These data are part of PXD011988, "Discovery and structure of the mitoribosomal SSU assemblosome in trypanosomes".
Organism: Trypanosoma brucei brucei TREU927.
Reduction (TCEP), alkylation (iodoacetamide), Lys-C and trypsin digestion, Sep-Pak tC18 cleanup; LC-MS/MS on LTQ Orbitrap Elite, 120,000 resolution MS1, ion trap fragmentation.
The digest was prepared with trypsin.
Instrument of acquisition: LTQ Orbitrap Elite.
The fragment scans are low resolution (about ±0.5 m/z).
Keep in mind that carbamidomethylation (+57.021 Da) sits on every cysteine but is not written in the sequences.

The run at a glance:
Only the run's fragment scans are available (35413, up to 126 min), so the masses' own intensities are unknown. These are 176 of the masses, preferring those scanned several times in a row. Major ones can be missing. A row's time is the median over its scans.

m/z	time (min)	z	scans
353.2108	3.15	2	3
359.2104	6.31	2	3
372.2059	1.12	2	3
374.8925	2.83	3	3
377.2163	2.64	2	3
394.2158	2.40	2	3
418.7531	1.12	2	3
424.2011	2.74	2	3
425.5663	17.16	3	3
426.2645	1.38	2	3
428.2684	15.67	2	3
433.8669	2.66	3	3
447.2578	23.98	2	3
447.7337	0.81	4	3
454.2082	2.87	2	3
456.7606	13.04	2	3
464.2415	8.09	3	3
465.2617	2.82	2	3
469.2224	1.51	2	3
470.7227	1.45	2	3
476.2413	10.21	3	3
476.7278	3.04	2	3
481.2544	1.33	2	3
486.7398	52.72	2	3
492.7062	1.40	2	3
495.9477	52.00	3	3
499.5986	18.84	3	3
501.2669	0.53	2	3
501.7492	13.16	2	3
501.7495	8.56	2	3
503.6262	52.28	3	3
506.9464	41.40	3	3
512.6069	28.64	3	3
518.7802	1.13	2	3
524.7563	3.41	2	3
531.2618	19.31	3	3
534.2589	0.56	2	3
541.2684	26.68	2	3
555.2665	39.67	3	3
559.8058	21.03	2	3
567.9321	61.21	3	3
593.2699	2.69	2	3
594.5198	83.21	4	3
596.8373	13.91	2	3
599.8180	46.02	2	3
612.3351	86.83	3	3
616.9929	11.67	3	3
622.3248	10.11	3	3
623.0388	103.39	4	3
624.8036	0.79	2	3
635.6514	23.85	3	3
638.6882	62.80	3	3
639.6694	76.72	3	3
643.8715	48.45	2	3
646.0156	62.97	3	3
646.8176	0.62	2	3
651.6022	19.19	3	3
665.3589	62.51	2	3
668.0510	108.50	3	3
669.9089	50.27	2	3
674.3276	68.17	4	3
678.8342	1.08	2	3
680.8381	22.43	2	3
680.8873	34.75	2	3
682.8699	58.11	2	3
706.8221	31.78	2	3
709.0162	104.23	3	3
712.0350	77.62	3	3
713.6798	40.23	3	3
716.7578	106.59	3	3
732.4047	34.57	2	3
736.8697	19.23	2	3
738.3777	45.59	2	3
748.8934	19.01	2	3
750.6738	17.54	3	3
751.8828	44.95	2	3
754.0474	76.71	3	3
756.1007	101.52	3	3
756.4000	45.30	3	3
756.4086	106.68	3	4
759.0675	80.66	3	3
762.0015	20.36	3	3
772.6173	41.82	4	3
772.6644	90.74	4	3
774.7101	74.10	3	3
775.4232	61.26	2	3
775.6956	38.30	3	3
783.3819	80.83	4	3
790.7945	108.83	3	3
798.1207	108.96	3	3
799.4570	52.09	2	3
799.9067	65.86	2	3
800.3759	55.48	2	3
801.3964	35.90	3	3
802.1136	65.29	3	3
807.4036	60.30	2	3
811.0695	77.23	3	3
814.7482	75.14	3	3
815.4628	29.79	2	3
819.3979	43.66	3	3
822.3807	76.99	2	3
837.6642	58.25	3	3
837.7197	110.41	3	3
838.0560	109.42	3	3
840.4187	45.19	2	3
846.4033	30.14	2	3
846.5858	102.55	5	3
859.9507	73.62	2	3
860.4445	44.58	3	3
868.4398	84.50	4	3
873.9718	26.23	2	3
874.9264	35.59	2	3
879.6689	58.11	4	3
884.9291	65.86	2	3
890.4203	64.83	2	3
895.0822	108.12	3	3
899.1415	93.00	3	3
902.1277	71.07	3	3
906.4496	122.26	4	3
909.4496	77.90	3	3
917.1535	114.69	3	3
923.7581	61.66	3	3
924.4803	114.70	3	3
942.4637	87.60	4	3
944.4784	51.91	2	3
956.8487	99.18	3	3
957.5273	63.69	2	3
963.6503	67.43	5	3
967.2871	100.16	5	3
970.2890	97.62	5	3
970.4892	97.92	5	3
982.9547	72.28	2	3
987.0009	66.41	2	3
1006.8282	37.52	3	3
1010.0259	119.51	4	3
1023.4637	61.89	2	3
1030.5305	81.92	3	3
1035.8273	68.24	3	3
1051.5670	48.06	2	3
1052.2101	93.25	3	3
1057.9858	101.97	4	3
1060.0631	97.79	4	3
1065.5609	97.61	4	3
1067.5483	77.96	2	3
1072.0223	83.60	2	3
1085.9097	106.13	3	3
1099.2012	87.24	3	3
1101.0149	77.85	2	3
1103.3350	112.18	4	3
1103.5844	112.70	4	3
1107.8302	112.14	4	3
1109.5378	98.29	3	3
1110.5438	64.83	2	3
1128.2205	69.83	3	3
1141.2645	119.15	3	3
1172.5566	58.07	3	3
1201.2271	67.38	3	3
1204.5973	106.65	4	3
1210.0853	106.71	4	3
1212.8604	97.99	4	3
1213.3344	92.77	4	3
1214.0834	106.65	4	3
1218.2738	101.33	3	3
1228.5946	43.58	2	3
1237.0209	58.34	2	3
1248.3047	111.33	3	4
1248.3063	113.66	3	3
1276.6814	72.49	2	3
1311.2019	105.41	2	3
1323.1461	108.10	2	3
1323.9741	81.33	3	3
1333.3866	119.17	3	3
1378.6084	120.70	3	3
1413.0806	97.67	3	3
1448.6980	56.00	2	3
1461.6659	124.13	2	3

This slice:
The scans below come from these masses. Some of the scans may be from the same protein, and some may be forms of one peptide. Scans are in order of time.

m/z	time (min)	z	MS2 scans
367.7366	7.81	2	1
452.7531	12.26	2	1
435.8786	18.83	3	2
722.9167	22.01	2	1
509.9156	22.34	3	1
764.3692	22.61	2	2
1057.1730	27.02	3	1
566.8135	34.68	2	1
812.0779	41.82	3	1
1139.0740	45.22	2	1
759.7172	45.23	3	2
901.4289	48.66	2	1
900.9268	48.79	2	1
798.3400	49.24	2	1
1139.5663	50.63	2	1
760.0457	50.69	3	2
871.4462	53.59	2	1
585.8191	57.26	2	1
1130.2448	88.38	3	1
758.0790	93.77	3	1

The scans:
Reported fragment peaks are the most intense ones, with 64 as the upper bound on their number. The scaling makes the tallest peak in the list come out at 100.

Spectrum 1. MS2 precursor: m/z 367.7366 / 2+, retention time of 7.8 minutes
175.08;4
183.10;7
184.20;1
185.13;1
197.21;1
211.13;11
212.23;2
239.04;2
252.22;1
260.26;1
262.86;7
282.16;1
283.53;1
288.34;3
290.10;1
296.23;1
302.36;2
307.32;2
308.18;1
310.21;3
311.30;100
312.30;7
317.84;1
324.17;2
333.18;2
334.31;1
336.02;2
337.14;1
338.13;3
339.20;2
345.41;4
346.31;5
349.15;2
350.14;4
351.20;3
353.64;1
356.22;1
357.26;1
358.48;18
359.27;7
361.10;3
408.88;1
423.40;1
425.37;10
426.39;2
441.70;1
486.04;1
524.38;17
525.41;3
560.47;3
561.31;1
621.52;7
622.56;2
Assigned peaks: nothing assigned
Peptide: not identified

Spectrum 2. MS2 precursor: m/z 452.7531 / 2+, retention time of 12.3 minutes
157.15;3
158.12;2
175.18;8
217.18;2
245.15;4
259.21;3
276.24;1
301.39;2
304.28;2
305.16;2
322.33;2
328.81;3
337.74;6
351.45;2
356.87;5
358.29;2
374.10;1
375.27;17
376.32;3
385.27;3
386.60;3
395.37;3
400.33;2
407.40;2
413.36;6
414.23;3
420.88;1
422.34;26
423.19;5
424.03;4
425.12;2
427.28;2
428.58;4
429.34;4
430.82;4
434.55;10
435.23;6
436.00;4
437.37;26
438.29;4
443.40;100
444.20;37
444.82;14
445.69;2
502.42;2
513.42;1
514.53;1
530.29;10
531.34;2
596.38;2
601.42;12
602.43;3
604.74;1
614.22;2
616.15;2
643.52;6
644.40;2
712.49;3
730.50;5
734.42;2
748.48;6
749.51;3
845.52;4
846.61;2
Assigned peaks: 175.18 (y1+); 375.27 (y3+); 601.42 (y5+); 748.48 (y6+); 530.29 (b4+); 643.52 (b5+); 157.15 (y1-H2O+); 245.15 (y2-NH3+); 712.49 (b6-H2O+); 443.40 (prec-H2O++); 376.32 (y3+ isotope); 531.34 (b4+ isotope); 602.43 (y5+ isotope); 644.40 (b5+ isotope); 749.51 (y6+ isotope)
Peptide: RFPELSR (prob. 60%)

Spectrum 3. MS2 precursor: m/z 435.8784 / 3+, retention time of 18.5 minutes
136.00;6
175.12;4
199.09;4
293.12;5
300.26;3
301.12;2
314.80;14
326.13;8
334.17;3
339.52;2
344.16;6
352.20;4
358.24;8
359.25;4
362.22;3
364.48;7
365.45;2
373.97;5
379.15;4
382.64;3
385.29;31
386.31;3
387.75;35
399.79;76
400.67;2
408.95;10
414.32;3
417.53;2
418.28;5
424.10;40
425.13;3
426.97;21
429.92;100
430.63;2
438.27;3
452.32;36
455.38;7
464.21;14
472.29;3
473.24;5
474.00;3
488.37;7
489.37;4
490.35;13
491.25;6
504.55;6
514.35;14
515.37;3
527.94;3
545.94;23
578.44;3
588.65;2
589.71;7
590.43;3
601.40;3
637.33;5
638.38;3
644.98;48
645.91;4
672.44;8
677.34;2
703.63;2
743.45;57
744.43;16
Assigned peaks: nothing assigned
Peptide: no reliable match

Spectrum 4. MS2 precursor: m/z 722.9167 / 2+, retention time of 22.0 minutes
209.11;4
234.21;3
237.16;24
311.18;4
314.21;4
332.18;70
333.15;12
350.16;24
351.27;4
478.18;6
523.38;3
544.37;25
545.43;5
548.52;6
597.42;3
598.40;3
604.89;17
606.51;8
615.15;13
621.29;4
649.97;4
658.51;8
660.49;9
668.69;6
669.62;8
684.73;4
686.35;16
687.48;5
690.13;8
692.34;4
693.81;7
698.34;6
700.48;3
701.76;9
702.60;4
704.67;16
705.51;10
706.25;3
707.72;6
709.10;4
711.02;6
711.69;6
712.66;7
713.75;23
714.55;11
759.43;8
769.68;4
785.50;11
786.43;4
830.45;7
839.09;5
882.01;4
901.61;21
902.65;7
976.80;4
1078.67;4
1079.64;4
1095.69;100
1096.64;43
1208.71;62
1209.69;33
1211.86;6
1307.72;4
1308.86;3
Assigned peaks: 234.21 (y2+); 615.15 (y6+); 686.35 (y7+); 785.50 (y8+); 1095.69 (y11+); 1208.71 (y12+); 604.89 (y12++); 1307.72 (y13+); 237.16 (b2+); 350.16 (b3+); 660.49 (b6+); 759.43 (b7+); 830.45 (b8+); 901.61 (b9+); 1211.86 (b12+); 606.51 (b12++); 598.40 (y6-NH3+); 1078.67 (y11-NH3+); 332.18 (b3-H2O+); 209.11 (a2+); 544.37 (y5+ or b5-NH3+); 713.75 (prec-H2O++); 351.27 (b3+ isotope); 687.48 (y7+ isotope); 786.43 (y8+ isotope); 902.65 (b9+ isotope); 1096.64 (y11+ isotope); 1209.69 (y12+ isotope); 1308.86 (y13+ isotope)
Peptide: HVLPNVVAAPNVSK (prob. 99%)

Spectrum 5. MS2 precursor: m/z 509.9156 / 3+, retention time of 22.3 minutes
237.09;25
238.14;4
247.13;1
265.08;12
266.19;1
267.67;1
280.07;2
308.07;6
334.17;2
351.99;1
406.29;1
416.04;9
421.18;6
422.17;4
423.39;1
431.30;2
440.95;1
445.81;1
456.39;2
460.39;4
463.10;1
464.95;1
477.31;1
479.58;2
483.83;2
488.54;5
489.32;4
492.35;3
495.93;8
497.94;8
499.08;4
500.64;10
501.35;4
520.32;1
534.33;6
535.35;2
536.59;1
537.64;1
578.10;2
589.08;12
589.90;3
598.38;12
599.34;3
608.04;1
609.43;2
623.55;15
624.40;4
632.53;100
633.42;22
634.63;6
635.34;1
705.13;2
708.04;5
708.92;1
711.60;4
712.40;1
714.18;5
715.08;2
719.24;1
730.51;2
Assigned peaks: 534.33 (y4+); 460.39 (y7++); 495.93 (y8++); 589.08 (y9++); 632.53 (y10++); 265.08 (b2+); 497.94 (b8++); 623.55 (y10-H2O++); 416.04 (y10-H2O+++); 237.09 (a2+); 535.35 (y4+ isotope)
Peptide: TYSWANRDPVYR (prob. 99%)

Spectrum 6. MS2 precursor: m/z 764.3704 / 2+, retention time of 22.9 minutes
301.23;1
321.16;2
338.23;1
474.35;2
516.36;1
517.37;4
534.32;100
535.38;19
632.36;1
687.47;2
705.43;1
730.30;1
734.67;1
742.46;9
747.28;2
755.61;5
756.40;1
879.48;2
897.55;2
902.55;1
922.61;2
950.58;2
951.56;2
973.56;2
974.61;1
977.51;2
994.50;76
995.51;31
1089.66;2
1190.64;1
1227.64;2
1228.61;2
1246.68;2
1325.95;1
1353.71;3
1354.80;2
Assigned peaks: 338.23 (y2+); 534.32 (y4+); 879.48 (b7+); 994.50 (b8+); 1190.64 (b10+); 1353.71 (b11+); 321.16 (y2-NH3+); 517.37 (y4-NH3+); 973.56 (y8-NH3+); 977.51 (b8-NH3+); 755.61 (prec-H2O++); 535.38 (y4+ isotope); 974.61 (y8-NH3+ isotope); 995.51 (b8+ isotope); 1354.80 (b11+ isotope)
Peptide: TYSWANRDPVYR (prob. 90%)

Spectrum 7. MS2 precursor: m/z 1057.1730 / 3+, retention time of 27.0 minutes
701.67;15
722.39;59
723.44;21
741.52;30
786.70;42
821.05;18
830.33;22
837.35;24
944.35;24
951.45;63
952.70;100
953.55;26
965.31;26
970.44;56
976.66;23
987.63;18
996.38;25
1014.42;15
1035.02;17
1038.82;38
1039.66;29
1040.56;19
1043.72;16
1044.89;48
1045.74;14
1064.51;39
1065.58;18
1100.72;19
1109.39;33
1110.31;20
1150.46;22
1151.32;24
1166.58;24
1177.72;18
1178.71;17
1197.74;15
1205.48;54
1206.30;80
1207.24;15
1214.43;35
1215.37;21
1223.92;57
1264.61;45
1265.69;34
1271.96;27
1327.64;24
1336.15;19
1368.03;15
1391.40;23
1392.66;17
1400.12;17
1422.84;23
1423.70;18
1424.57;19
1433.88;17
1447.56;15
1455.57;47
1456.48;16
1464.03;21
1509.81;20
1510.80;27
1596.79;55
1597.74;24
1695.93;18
Assigned peaks: nothing assigned
Peptide: unidentified

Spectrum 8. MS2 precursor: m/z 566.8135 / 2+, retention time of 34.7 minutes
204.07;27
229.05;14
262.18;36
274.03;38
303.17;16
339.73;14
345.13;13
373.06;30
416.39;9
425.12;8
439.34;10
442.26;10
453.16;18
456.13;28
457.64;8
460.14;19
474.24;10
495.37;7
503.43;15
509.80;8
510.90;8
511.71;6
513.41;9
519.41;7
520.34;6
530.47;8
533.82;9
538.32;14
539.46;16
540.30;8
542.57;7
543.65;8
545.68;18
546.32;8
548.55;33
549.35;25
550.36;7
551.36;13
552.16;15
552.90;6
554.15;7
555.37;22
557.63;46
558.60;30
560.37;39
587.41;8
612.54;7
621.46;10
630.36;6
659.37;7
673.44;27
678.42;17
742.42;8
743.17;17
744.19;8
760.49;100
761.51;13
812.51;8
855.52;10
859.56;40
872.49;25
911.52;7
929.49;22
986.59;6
Assigned peaks: 204.07 (y2+); 303.17 (y3+); 416.39 (y4+); 503.43 (y5+); 560.37 (y6+); 673.44 (y7+); 760.49 (y8+); 859.56 (y9+); 274.03 (b3+); 373.06 (b4+); 460.14 (b5+); 630.36 (b7+); 929.49 (b10+); 986.59 (b11+); 742.42 (y8-H2O+); 442.26 (b5-H2O+); 812.51 (b9-H2O+); 911.52 (b10-H2O+); 345.13 (a4+); 557.63 (prec-H2O++); 761.51 (y8+ isotope)
Peptide: SGEVSLGSLVGK (prob. 99%)

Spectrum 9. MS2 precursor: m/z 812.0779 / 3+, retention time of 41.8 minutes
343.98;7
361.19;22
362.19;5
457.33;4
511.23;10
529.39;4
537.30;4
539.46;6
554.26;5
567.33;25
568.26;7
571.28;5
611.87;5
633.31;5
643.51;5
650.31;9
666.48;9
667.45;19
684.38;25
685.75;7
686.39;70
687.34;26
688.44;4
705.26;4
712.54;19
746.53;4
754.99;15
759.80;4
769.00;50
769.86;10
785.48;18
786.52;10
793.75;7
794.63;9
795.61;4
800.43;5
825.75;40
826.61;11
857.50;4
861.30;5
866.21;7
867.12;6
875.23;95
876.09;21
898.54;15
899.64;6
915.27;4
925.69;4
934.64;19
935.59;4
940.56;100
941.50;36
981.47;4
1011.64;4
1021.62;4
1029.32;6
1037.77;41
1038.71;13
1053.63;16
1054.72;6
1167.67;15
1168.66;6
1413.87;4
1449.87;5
Assigned peaks: 361.19 (y2+); 686.39 (y5+); 785.48 (y6+); 898.54 (y7+); 1011.64 (y8+); 650.31 (y11++); 1413.87 (y13+); 934.64 (y19++); 567.33 (b5+); 1021.62 (b11+); 511.23 (b11++); 611.87 (b14++); 712.54 (b16++); 769.00 (b17++); 825.75 (b18++); 875.23 (b19++); 1037.77 (b22++); 571.28 (y4-H2O+); 362.19 (y2+ isotope); 687.34 (y5+ isotope); 786.52 (y6+ isotope); 899.64 (y7+ isotope)
Peptide: RVSSHPAGGGN[Deamidated]GGSSNLLVPLDWR (prob. 80%)

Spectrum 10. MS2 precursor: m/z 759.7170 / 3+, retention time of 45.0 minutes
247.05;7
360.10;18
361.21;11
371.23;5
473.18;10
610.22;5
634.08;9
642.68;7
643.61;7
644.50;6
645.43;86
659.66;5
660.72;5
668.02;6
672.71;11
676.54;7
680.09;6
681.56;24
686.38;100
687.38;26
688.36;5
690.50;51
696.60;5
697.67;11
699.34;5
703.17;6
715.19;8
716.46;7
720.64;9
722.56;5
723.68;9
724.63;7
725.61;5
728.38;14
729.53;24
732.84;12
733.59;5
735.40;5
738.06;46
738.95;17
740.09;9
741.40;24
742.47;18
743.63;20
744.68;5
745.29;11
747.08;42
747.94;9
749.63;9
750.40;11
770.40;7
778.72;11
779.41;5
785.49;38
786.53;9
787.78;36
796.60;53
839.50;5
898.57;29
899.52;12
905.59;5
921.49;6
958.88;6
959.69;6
Assigned peaks: 361.21 (y2+); 686.38 (y5+); 785.49 (y6+); 898.57 (y7+); 750.40 (b9+); 921.49 (b11+); 634.08 (b15++); 690.50 (b16++); 747.08 (b17++); 796.60 (b18++); 681.56 (b16-H2O++); 738.06 (b17-H2O++); 687.38 (y5+ isotope); 786.53 (y6+ isotope); 899.52 (y7+ isotope)
Peptide: VSSHPAGGGNGGSSNLLVPLDWR (prob. 90%)

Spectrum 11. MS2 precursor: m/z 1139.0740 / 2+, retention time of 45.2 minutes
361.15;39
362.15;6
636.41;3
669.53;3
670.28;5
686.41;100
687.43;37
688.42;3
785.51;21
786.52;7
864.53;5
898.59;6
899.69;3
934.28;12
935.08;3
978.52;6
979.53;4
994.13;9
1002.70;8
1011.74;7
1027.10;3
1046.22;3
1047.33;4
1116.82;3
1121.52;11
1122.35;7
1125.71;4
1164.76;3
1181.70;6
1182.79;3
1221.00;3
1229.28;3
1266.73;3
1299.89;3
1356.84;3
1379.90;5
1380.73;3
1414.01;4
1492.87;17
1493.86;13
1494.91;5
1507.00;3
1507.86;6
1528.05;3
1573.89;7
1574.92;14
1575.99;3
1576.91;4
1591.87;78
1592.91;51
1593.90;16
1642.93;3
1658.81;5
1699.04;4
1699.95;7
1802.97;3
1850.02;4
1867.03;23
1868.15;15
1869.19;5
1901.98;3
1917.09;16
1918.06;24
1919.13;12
The same neutral mass as scan 10, in a different charge state and at about the same time. The peaks in common include scan 10's y2+, y5+, y6+ and y7+.
Assigned peaks: 361.15 (y2+); 686.41 (y5+); 785.51 (y6+); 898.59 (y7+); 1011.74 (y8+); 1125.71 (y9+); 1299.89 (y11+); 1356.84 (y12+); 1699.04 (y17+); 1867.03 (y19+); 934.28 (y19++); 1002.70 (y20++); 1046.22 (y21++); 636.41 (b7+); 864.53 (b10+); 978.52 (b12+); 1266.73 (b15+); 1492.87 (b17+); 1591.87 (b18+); 1917.09 (b21+); 1850.02 (y19-NH3+); 1573.89 (b18-H2O+); 1574.92 (b18-NH3+); 362.15 (y2+ isotope); 687.43 (y5+ isotope); 786.52 (y6+ isotope); 899.69 (y7+ isotope); 979.53 (b12+ isotope); 1493.86 (b17+ isotope); 1575.99 (b18-NH3+ isotope); 1592.91 (b18+ isotope); 1868.15 (y19+ isotope)
Peptide: VSSHPAGGGNGGSSNLLVPLDWR (prob. 99%)

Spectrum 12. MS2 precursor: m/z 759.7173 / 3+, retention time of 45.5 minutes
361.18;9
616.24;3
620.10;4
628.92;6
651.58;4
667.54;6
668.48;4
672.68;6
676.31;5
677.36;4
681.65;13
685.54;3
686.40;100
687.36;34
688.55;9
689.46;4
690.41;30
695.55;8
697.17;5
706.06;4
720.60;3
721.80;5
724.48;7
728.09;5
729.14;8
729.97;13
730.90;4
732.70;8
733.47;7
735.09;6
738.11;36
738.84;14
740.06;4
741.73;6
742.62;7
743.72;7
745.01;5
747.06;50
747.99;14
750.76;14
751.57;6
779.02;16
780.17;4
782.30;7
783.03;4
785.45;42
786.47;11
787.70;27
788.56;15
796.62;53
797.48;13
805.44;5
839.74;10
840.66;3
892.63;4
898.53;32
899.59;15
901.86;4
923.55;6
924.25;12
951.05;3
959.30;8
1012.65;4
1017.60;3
The same precursor as scan 10. Recurring here: scan 10's b16++, b17++, b18++, y2+, y5+, y6+ and y7+.
Assigned peaks: 361.18 (y2+); 686.40 (y5+); 785.45 (y6+); 898.53 (y7+); 690.41 (b16++); 747.06 (b17++); 796.62 (b18++); 959.30 (b21++); 738.11 (b17-H2O++); 687.36 (y5+ isotope); 786.47 (y6+ isotope); 899.59 (y7+ isotope)
Peptide: VSSHPAGGGNGGSSNLLVPLDWR (prob. 90%)

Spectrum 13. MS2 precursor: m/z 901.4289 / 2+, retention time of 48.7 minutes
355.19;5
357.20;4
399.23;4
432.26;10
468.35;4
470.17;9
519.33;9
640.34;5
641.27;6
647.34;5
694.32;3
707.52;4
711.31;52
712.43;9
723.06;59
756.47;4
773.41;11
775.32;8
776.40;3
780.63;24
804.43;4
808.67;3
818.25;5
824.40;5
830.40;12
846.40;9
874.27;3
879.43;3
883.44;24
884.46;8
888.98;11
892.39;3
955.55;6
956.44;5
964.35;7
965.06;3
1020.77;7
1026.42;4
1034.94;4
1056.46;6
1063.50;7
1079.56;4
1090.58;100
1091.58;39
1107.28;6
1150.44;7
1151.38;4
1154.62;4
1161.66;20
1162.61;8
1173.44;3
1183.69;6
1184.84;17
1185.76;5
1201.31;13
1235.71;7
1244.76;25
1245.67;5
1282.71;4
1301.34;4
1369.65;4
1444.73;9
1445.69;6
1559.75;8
Assigned peaks: 432.26 (y3+); 519.33 (y4+); 647.34 (y5+); 775.32 (y6+); 846.40 (y7+); 1090.58 (y9+); 1161.66 (y10+); 1444.73 (y12+); 723.06 (y12++); 1559.75 (y13+); 780.63 (y13++); 357.20 (b3+); 640.34 (b5+); 711.31 (b6+); 955.55 (b8+); 1026.42 (b9+); 1154.62 (b10+); 1282.71 (b11+); 1369.65 (b12+); 694.32 (b6-NH3+); 712.43 (b6+ isotope); 776.40 (y6+ isotope); 956.44 (b8+ isotope); 1091.58 (y9+ isotope); 1162.61 (y10+ isotope); 1445.69 (y12+ isotope)
Peptide: LQDPWAPFAQQSPCR at M+1 (prob. 99%)

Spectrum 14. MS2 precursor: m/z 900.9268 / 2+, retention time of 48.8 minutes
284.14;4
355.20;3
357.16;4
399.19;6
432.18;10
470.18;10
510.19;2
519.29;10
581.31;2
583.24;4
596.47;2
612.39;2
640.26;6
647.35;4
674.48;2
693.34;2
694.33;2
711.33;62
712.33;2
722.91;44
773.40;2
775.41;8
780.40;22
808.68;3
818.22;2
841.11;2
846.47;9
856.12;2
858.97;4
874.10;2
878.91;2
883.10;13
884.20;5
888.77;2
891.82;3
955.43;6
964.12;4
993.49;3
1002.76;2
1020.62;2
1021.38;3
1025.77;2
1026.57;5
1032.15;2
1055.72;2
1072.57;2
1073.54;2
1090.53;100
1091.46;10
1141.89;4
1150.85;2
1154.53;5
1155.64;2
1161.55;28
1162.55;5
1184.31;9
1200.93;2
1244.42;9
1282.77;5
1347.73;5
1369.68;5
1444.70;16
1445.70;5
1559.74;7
Assigned peaks: 432.18 (y3+); 519.29 (y4+); 647.35 (y5+); 775.41 (y6+); 846.47 (y7+); 993.49 (y8+); 1090.53 (y9+); 1161.55 (y10+); 581.31 (y10++); 1347.73 (y11+); 674.48 (y11++); 1444.70 (y12+); 722.91 (y12++); 1559.74 (y13+); 357.16 (b3+); 640.26 (b5+); 711.33 (b6+); 955.43 (b8+); 1026.57 (b9+); 1154.53 (b10+); 1282.77 (b11+); 1369.68 (b12+); 1072.57 (y9-H2O+); 1073.54 (y9-NH3+); 693.34 (b6-H2O+); 694.33 (b6-NH3+); 612.39 (a5+); 780.40 (y13++ or a7+); 712.33 (b6+ isotope); 1091.46 (y9+ isotope); 1155.64 (b10+ isotope); 1162.55 (y10+ isotope); 1445.70 (y12+ isotope)
Peptide: LQDPWAPFAQQSPCR (prob. 99%)

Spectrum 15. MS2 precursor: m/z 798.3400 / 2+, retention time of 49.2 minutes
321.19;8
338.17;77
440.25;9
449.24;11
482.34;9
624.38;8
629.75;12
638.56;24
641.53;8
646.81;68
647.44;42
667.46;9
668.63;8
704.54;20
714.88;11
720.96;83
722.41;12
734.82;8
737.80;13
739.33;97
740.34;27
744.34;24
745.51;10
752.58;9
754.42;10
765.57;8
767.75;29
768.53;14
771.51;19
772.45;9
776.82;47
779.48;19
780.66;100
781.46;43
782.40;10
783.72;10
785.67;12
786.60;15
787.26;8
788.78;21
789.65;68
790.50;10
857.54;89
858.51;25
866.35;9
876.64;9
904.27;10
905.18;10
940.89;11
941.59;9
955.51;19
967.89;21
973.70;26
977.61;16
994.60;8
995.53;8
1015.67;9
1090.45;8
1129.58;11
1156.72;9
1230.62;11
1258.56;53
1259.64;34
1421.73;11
Assigned peaks: nothing assigned
Peptide: no reliable match

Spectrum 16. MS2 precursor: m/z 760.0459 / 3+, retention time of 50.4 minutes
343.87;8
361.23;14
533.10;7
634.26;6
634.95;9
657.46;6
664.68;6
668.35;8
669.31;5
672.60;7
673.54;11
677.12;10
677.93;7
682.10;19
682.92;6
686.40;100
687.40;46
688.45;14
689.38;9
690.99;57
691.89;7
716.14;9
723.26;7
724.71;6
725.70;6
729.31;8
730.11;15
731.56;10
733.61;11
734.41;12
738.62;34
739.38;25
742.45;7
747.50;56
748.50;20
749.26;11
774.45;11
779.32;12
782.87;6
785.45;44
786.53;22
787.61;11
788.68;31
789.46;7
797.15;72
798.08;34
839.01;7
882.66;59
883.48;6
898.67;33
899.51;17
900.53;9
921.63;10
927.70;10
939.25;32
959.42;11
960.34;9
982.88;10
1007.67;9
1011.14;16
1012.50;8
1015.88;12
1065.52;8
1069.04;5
Assigned peaks: 361.23 (y2+); 686.40 (y5+); 343.87 (y5++); 785.45 (y6+); 898.67 (y7+); 1065.52 (b13+); 634.26 (b15++); 690.99 (b16++); 747.50 (b17++); 797.15 (b18++); 959.42 (b21++); 668.35 (y5-H2O+); 738.62 (b17-H2O++); 687.40 (y5+ isotope); 786.53 (y6+ isotope); 899.51 (y7+ isotope)
Peptide: VSSHPAGGGNGGSSN[Deamidated]LLVPLDWR (prob. 45%); VSSHPAGGGN[Deamidated]GGSSNLLVPLDWR (prob. 40%)
The fragments leave the site open.

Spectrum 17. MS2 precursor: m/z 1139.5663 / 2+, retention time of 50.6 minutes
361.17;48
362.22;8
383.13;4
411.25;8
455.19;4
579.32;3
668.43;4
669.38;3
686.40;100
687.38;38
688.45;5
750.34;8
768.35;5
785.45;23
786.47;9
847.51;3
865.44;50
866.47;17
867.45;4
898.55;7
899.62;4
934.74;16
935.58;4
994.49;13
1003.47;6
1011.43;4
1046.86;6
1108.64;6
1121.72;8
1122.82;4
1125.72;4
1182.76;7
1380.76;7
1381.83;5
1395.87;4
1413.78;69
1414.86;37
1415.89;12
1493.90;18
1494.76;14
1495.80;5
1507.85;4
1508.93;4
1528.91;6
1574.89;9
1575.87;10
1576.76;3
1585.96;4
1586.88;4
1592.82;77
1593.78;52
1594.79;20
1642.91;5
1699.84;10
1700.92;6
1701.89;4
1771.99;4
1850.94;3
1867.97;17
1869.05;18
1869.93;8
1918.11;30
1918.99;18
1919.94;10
Relative to scan 11, the neutral mass is about 0.98 Da heavier. The peaks in common include that scan's y2+, y5+, y6+, y7+, y9+ and y19++.
Assigned peaks: 361.17 (y2+); 686.40 (y5+); 785.45 (y6+); 898.55 (y7+); 1125.72 (y9+); 1413.78 (y13+); 1528.91 (y14+); 1585.96 (y15+); 1642.91 (y16+); 1699.84 (y17+); 1867.97 (y19+); 934.74 (y19++); 411.25 (b4+); 579.32 (b6+); 750.34 (b9+); 865.44 (b10+); 1380.76 (b16+); 1493.90 (b17+); 1592.82 (b18+); 1918.11 (b21+); 668.43 (y5-H2O+); 768.35 (y6-NH3+); 1108.64 (y9-NH3+); 1395.87 (y13-H2O+); 1850.94 (y19-NH3+); 847.51 (b10-H2O+); 1574.89 (b18-H2O+); 383.13 (a4+); 362.22 (y2+ isotope); 687.38 (y5+ isotope); 786.47 (y6+ isotope); 866.47 (b10+ isotope); 899.62 (y7+ isotope); 1381.83 (b16+ isotope); 1414.86 (y13+ isotope); 1494.76 (b17+ isotope); 1575.87 (b18-H2O+ isotope); 1586.88 (y15+ isotope); 1593.78 (b18+ isotope); 1700.92 (y17+ isotope); 1869.05 (y19+ isotope); 1918.99 (b21+ isotope)
Peptide: VSSHPAGGGN[Deamidated]GGSSNLLVPLDWR (prob. 99%)

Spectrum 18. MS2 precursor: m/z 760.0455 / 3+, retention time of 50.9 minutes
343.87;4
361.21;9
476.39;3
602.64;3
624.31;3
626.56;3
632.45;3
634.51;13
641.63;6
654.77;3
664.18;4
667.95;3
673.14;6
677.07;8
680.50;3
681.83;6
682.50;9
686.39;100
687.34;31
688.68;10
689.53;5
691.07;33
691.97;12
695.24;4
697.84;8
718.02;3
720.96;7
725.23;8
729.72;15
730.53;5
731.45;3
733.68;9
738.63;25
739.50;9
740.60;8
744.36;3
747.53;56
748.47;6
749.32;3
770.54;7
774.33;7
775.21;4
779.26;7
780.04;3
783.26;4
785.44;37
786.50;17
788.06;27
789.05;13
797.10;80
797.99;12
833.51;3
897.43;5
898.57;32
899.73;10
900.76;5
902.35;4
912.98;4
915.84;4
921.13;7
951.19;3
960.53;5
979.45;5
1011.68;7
Same neutral mass as scan 17, at another charge and at about the same time. Shared peaks include that scan's y2+, y5+, y6+ and y7+.
Assigned peaks: 361.21 (y2+); 476.39 (y3+); 686.39 (y5+); 785.44 (y6+); 898.57 (y7+); 1011.68 (y8+); 979.45 (b12+); 634.51 (b15++); 691.07 (b16++); 747.53 (b17++); 797.10 (b18++); 738.63 (b17-H2O++); 788.06 (b18-H2O++); 687.34 (y5+ isotope); 786.50 (y6+ isotope); 899.73 (y7+ isotope)
Peptide: VSSHPAGGGN[Deamidated]GGSSNLLVPLDWR (prob. 65%); VSSHPAGGGNGGSSN[Deamidated]LLVPLDWR (prob. 5%)
The fragments leave the site open.

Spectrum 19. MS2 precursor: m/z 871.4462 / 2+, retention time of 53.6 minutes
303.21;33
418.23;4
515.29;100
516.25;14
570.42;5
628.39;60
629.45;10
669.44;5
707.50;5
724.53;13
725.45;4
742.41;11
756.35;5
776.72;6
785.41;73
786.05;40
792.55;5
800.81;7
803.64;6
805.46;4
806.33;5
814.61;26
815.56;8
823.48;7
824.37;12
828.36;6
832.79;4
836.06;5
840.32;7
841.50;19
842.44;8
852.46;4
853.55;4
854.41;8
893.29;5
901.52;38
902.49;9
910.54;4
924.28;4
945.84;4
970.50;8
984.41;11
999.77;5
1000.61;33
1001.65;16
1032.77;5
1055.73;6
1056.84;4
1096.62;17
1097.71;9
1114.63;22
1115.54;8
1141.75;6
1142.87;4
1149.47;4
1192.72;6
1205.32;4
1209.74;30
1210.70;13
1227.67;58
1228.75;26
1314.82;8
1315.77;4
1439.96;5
Assigned peaks: 303.21 (y2+); 418.23 (y3+); 628.39 (y5+); 814.61 (y6+); 901.52 (y7+); 1000.61 (y8+); 1227.67 (y10+); 1314.82 (y11+); 785.41 (y14++); 836.06 (y15++); 742.41 (b8+); 841.50 (b9+); 1114.63 (b11+); 724.53 (b8-H2O+); 823.48 (b9-H2O+); 824.37 (b9-NH3+); 910.54 (b10-H2O+); 515.29 (y4+ or b6+); 1096.62 (b11-H2O+ or y9-NH3+); 1209.74 (b12-H2O+ or y10-H2O+); 815.56 (y6+ isotope); 842.44 (b9+ isotope); 902.49 (y7+ isotope); 1001.65 (y8+ isotope); 1115.54 (b11+ isotope); 1228.75 (y10+ isotope); 1315.77 (y11+ isotope)
Peptide: ATPSASNIVSWLPDQR (prob. 99%)

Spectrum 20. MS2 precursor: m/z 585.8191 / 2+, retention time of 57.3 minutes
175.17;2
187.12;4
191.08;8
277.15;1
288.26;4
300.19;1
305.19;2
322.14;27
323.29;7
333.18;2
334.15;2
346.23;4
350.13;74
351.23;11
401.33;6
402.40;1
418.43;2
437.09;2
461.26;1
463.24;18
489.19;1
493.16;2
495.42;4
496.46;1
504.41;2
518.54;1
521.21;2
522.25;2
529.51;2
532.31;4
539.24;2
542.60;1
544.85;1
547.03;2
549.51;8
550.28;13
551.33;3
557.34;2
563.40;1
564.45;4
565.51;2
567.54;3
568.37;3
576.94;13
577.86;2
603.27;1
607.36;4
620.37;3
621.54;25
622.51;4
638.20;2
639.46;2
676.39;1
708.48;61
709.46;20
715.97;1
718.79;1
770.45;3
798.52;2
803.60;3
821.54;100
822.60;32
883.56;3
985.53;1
Assigned peaks: 288.26 (y2+); 401.33 (y3+); 564.45 (y4+); 621.54 (y5+); 708.48 (y6+); 821.54 (y7+); 504.41 (y8++); 350.13 (b2+); 463.24 (b3+); 550.28 (b4+); 607.36 (b5+); 770.45 (b6+); 883.56 (b7+); 803.60 (y7-H2O+); 495.42 (y8-H2O++); 532.31 (b4-H2O+); 322.14 (a2+); 576.94 (prec-H2O++); 351.23 (b2+ isotope); 402.40 (y3+ isotope); 551.33 (b4+ isotope); 565.51 (y4+ isotope); 622.51 (y5+ isotope); 709.46 (y6+ isotope); 822.60 (y7+ isotope)
Peptide: YWLSGYILR (prob. 99%)

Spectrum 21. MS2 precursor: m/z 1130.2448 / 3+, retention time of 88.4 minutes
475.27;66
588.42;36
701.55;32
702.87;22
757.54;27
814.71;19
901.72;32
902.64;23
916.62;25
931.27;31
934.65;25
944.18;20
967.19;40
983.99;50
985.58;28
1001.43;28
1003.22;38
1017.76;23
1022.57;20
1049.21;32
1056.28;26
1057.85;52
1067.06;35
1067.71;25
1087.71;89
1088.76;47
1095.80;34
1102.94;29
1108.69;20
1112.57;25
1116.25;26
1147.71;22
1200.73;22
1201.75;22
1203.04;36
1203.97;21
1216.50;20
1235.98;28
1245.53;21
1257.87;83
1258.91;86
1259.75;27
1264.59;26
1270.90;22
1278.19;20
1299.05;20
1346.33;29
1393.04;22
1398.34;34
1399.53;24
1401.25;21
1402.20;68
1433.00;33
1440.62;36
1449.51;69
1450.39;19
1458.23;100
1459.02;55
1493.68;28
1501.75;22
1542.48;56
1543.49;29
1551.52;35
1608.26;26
Assigned peaks: 475.27 (y5+); 588.42 (y6+); 701.55 (y7+); 814.71 (y8+); 901.72 (y9+); 1087.71 (y11+); 1200.73 (y12+); 1257.87 (y13+); 931.27 (b18++); 1401.25 (b28++); 1458.23 (b29++); 1501.75 (b30++); 1608.26 (b33++); 1057.85 (y32+++ or b21-H2O++); 1235.98 (y26-H2O++ or b25-H2O++); 902.64 (y9+ isotope); 1088.76 (y11+ isotope)
Peptide: AFIHPSFTAPEAASSTMNASIGLGESLLLSVGGR (prob. 90%)

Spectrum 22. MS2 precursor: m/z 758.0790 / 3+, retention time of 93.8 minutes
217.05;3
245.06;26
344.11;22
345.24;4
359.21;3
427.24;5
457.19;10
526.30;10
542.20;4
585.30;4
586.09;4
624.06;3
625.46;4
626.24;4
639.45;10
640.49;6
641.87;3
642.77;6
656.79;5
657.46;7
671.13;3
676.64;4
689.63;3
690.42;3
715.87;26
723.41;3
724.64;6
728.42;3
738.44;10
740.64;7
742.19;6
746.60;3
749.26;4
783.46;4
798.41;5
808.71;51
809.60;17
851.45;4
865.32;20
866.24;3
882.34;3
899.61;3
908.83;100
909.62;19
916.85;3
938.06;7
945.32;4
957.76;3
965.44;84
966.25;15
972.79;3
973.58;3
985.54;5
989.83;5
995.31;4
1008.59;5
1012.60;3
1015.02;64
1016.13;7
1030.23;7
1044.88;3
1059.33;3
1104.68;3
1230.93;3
Assigned peaks: 625.46 (y5+); 738.44 (y6+); 585.30 (y11++); 641.87 (y12++); 715.87 (y13++); 808.71 (y15++); 865.32 (y16++); 908.83 (y17++); 965.44 (y18++); 1015.02 (y19++); 245.06 (b2+); 344.11 (b3+); 457.19 (b4+); 657.46 (b6+); 639.45 (b12++); 526.30 (b5-H2O+); 217.05 (a2+); 728.42 (a7+)
Peptide: DEVISLVSFLSSDAALSHLLR (prob. 99%)

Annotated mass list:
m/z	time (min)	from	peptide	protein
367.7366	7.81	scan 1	unknown	-
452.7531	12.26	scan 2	RFPELSR (uncertain)	RNase III domain-containing protein (Q386W4), if the peptide is right
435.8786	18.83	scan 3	unknown	-
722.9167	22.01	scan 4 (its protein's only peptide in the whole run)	HVLPNVVAAPNVSK	40S ribosomal protein S17, putative (Q382Z8) (rests on one peptide)
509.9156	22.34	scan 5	TYSWANRDPVYR	Tb05.27M3.500
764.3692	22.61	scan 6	TYSWANRDPVYR	Tb05.27M3.500
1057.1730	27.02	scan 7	unknown	-
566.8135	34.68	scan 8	SGEVSLGSLVGK	Tryparedoxin (O77404)
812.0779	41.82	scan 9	RVSSHPAGGGN[Deamidated]GGSSNLLVPLDWR (uncertain)	Tb05.27M3.500, if the peptide is right
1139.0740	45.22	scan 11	VSSHPAGGGNGGSSNLLVPLDWR	Tb05.27M3.500
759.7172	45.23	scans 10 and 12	VSSHPAGGGNGGSSNLLVPLDWR	Tb05.27M3.500
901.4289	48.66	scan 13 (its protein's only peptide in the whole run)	LQDPWAPFAQQSPCR at M+1	Tb07.21H15.300 (rests on one peptide)
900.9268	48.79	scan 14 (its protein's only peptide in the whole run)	LQDPWAPFAQQSPCR	Tb07.21H15.300 (rests on one peptide)
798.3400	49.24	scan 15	unknown	-
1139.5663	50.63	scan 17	VSSHPAGGGN[Deamidated]GGSSNLLVPLDWR	Tb05.27M3.500
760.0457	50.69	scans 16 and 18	VSSHPAGGGN[Deamidated]GGSSNLLVPLDWR (uncertain)	Tb05.27M3.500, if the peptide is right
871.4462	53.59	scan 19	ATPSASNIVSWLPDQR	RNase III domain-containing protein (Q386W4)
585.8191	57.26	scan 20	YWLSGYILR	Tb05.27M3.500
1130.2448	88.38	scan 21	AFIHPSFTAPEAASSTMNASIGLGESLLLSVGGR	RNase III domain-containing protein (Q386W4)
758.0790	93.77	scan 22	DEVISLVSFLSSDAALSHLLR	RNase III domain-containing protein (Q386W4)

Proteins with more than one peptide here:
- Scans 5, 6, 10, 11, 12, 16, 17 and 20: 3 peptides of 50S ribosomal protein L2, putative (Tb05.27M3.500, Q57Z57). These scans cover residues 342-364, 375-383 and 400-411 of its 411 residues. Scans 9 and 18 may belong here too.
- Scans 19, 21 and 22: 3 peptides of RNase III domain-containing protein (Tb11.46.0012, Q386W4). These scans cover residues 78-111, 123-143 and 165-180 of its 222 residues. Scan 2 may belong here too.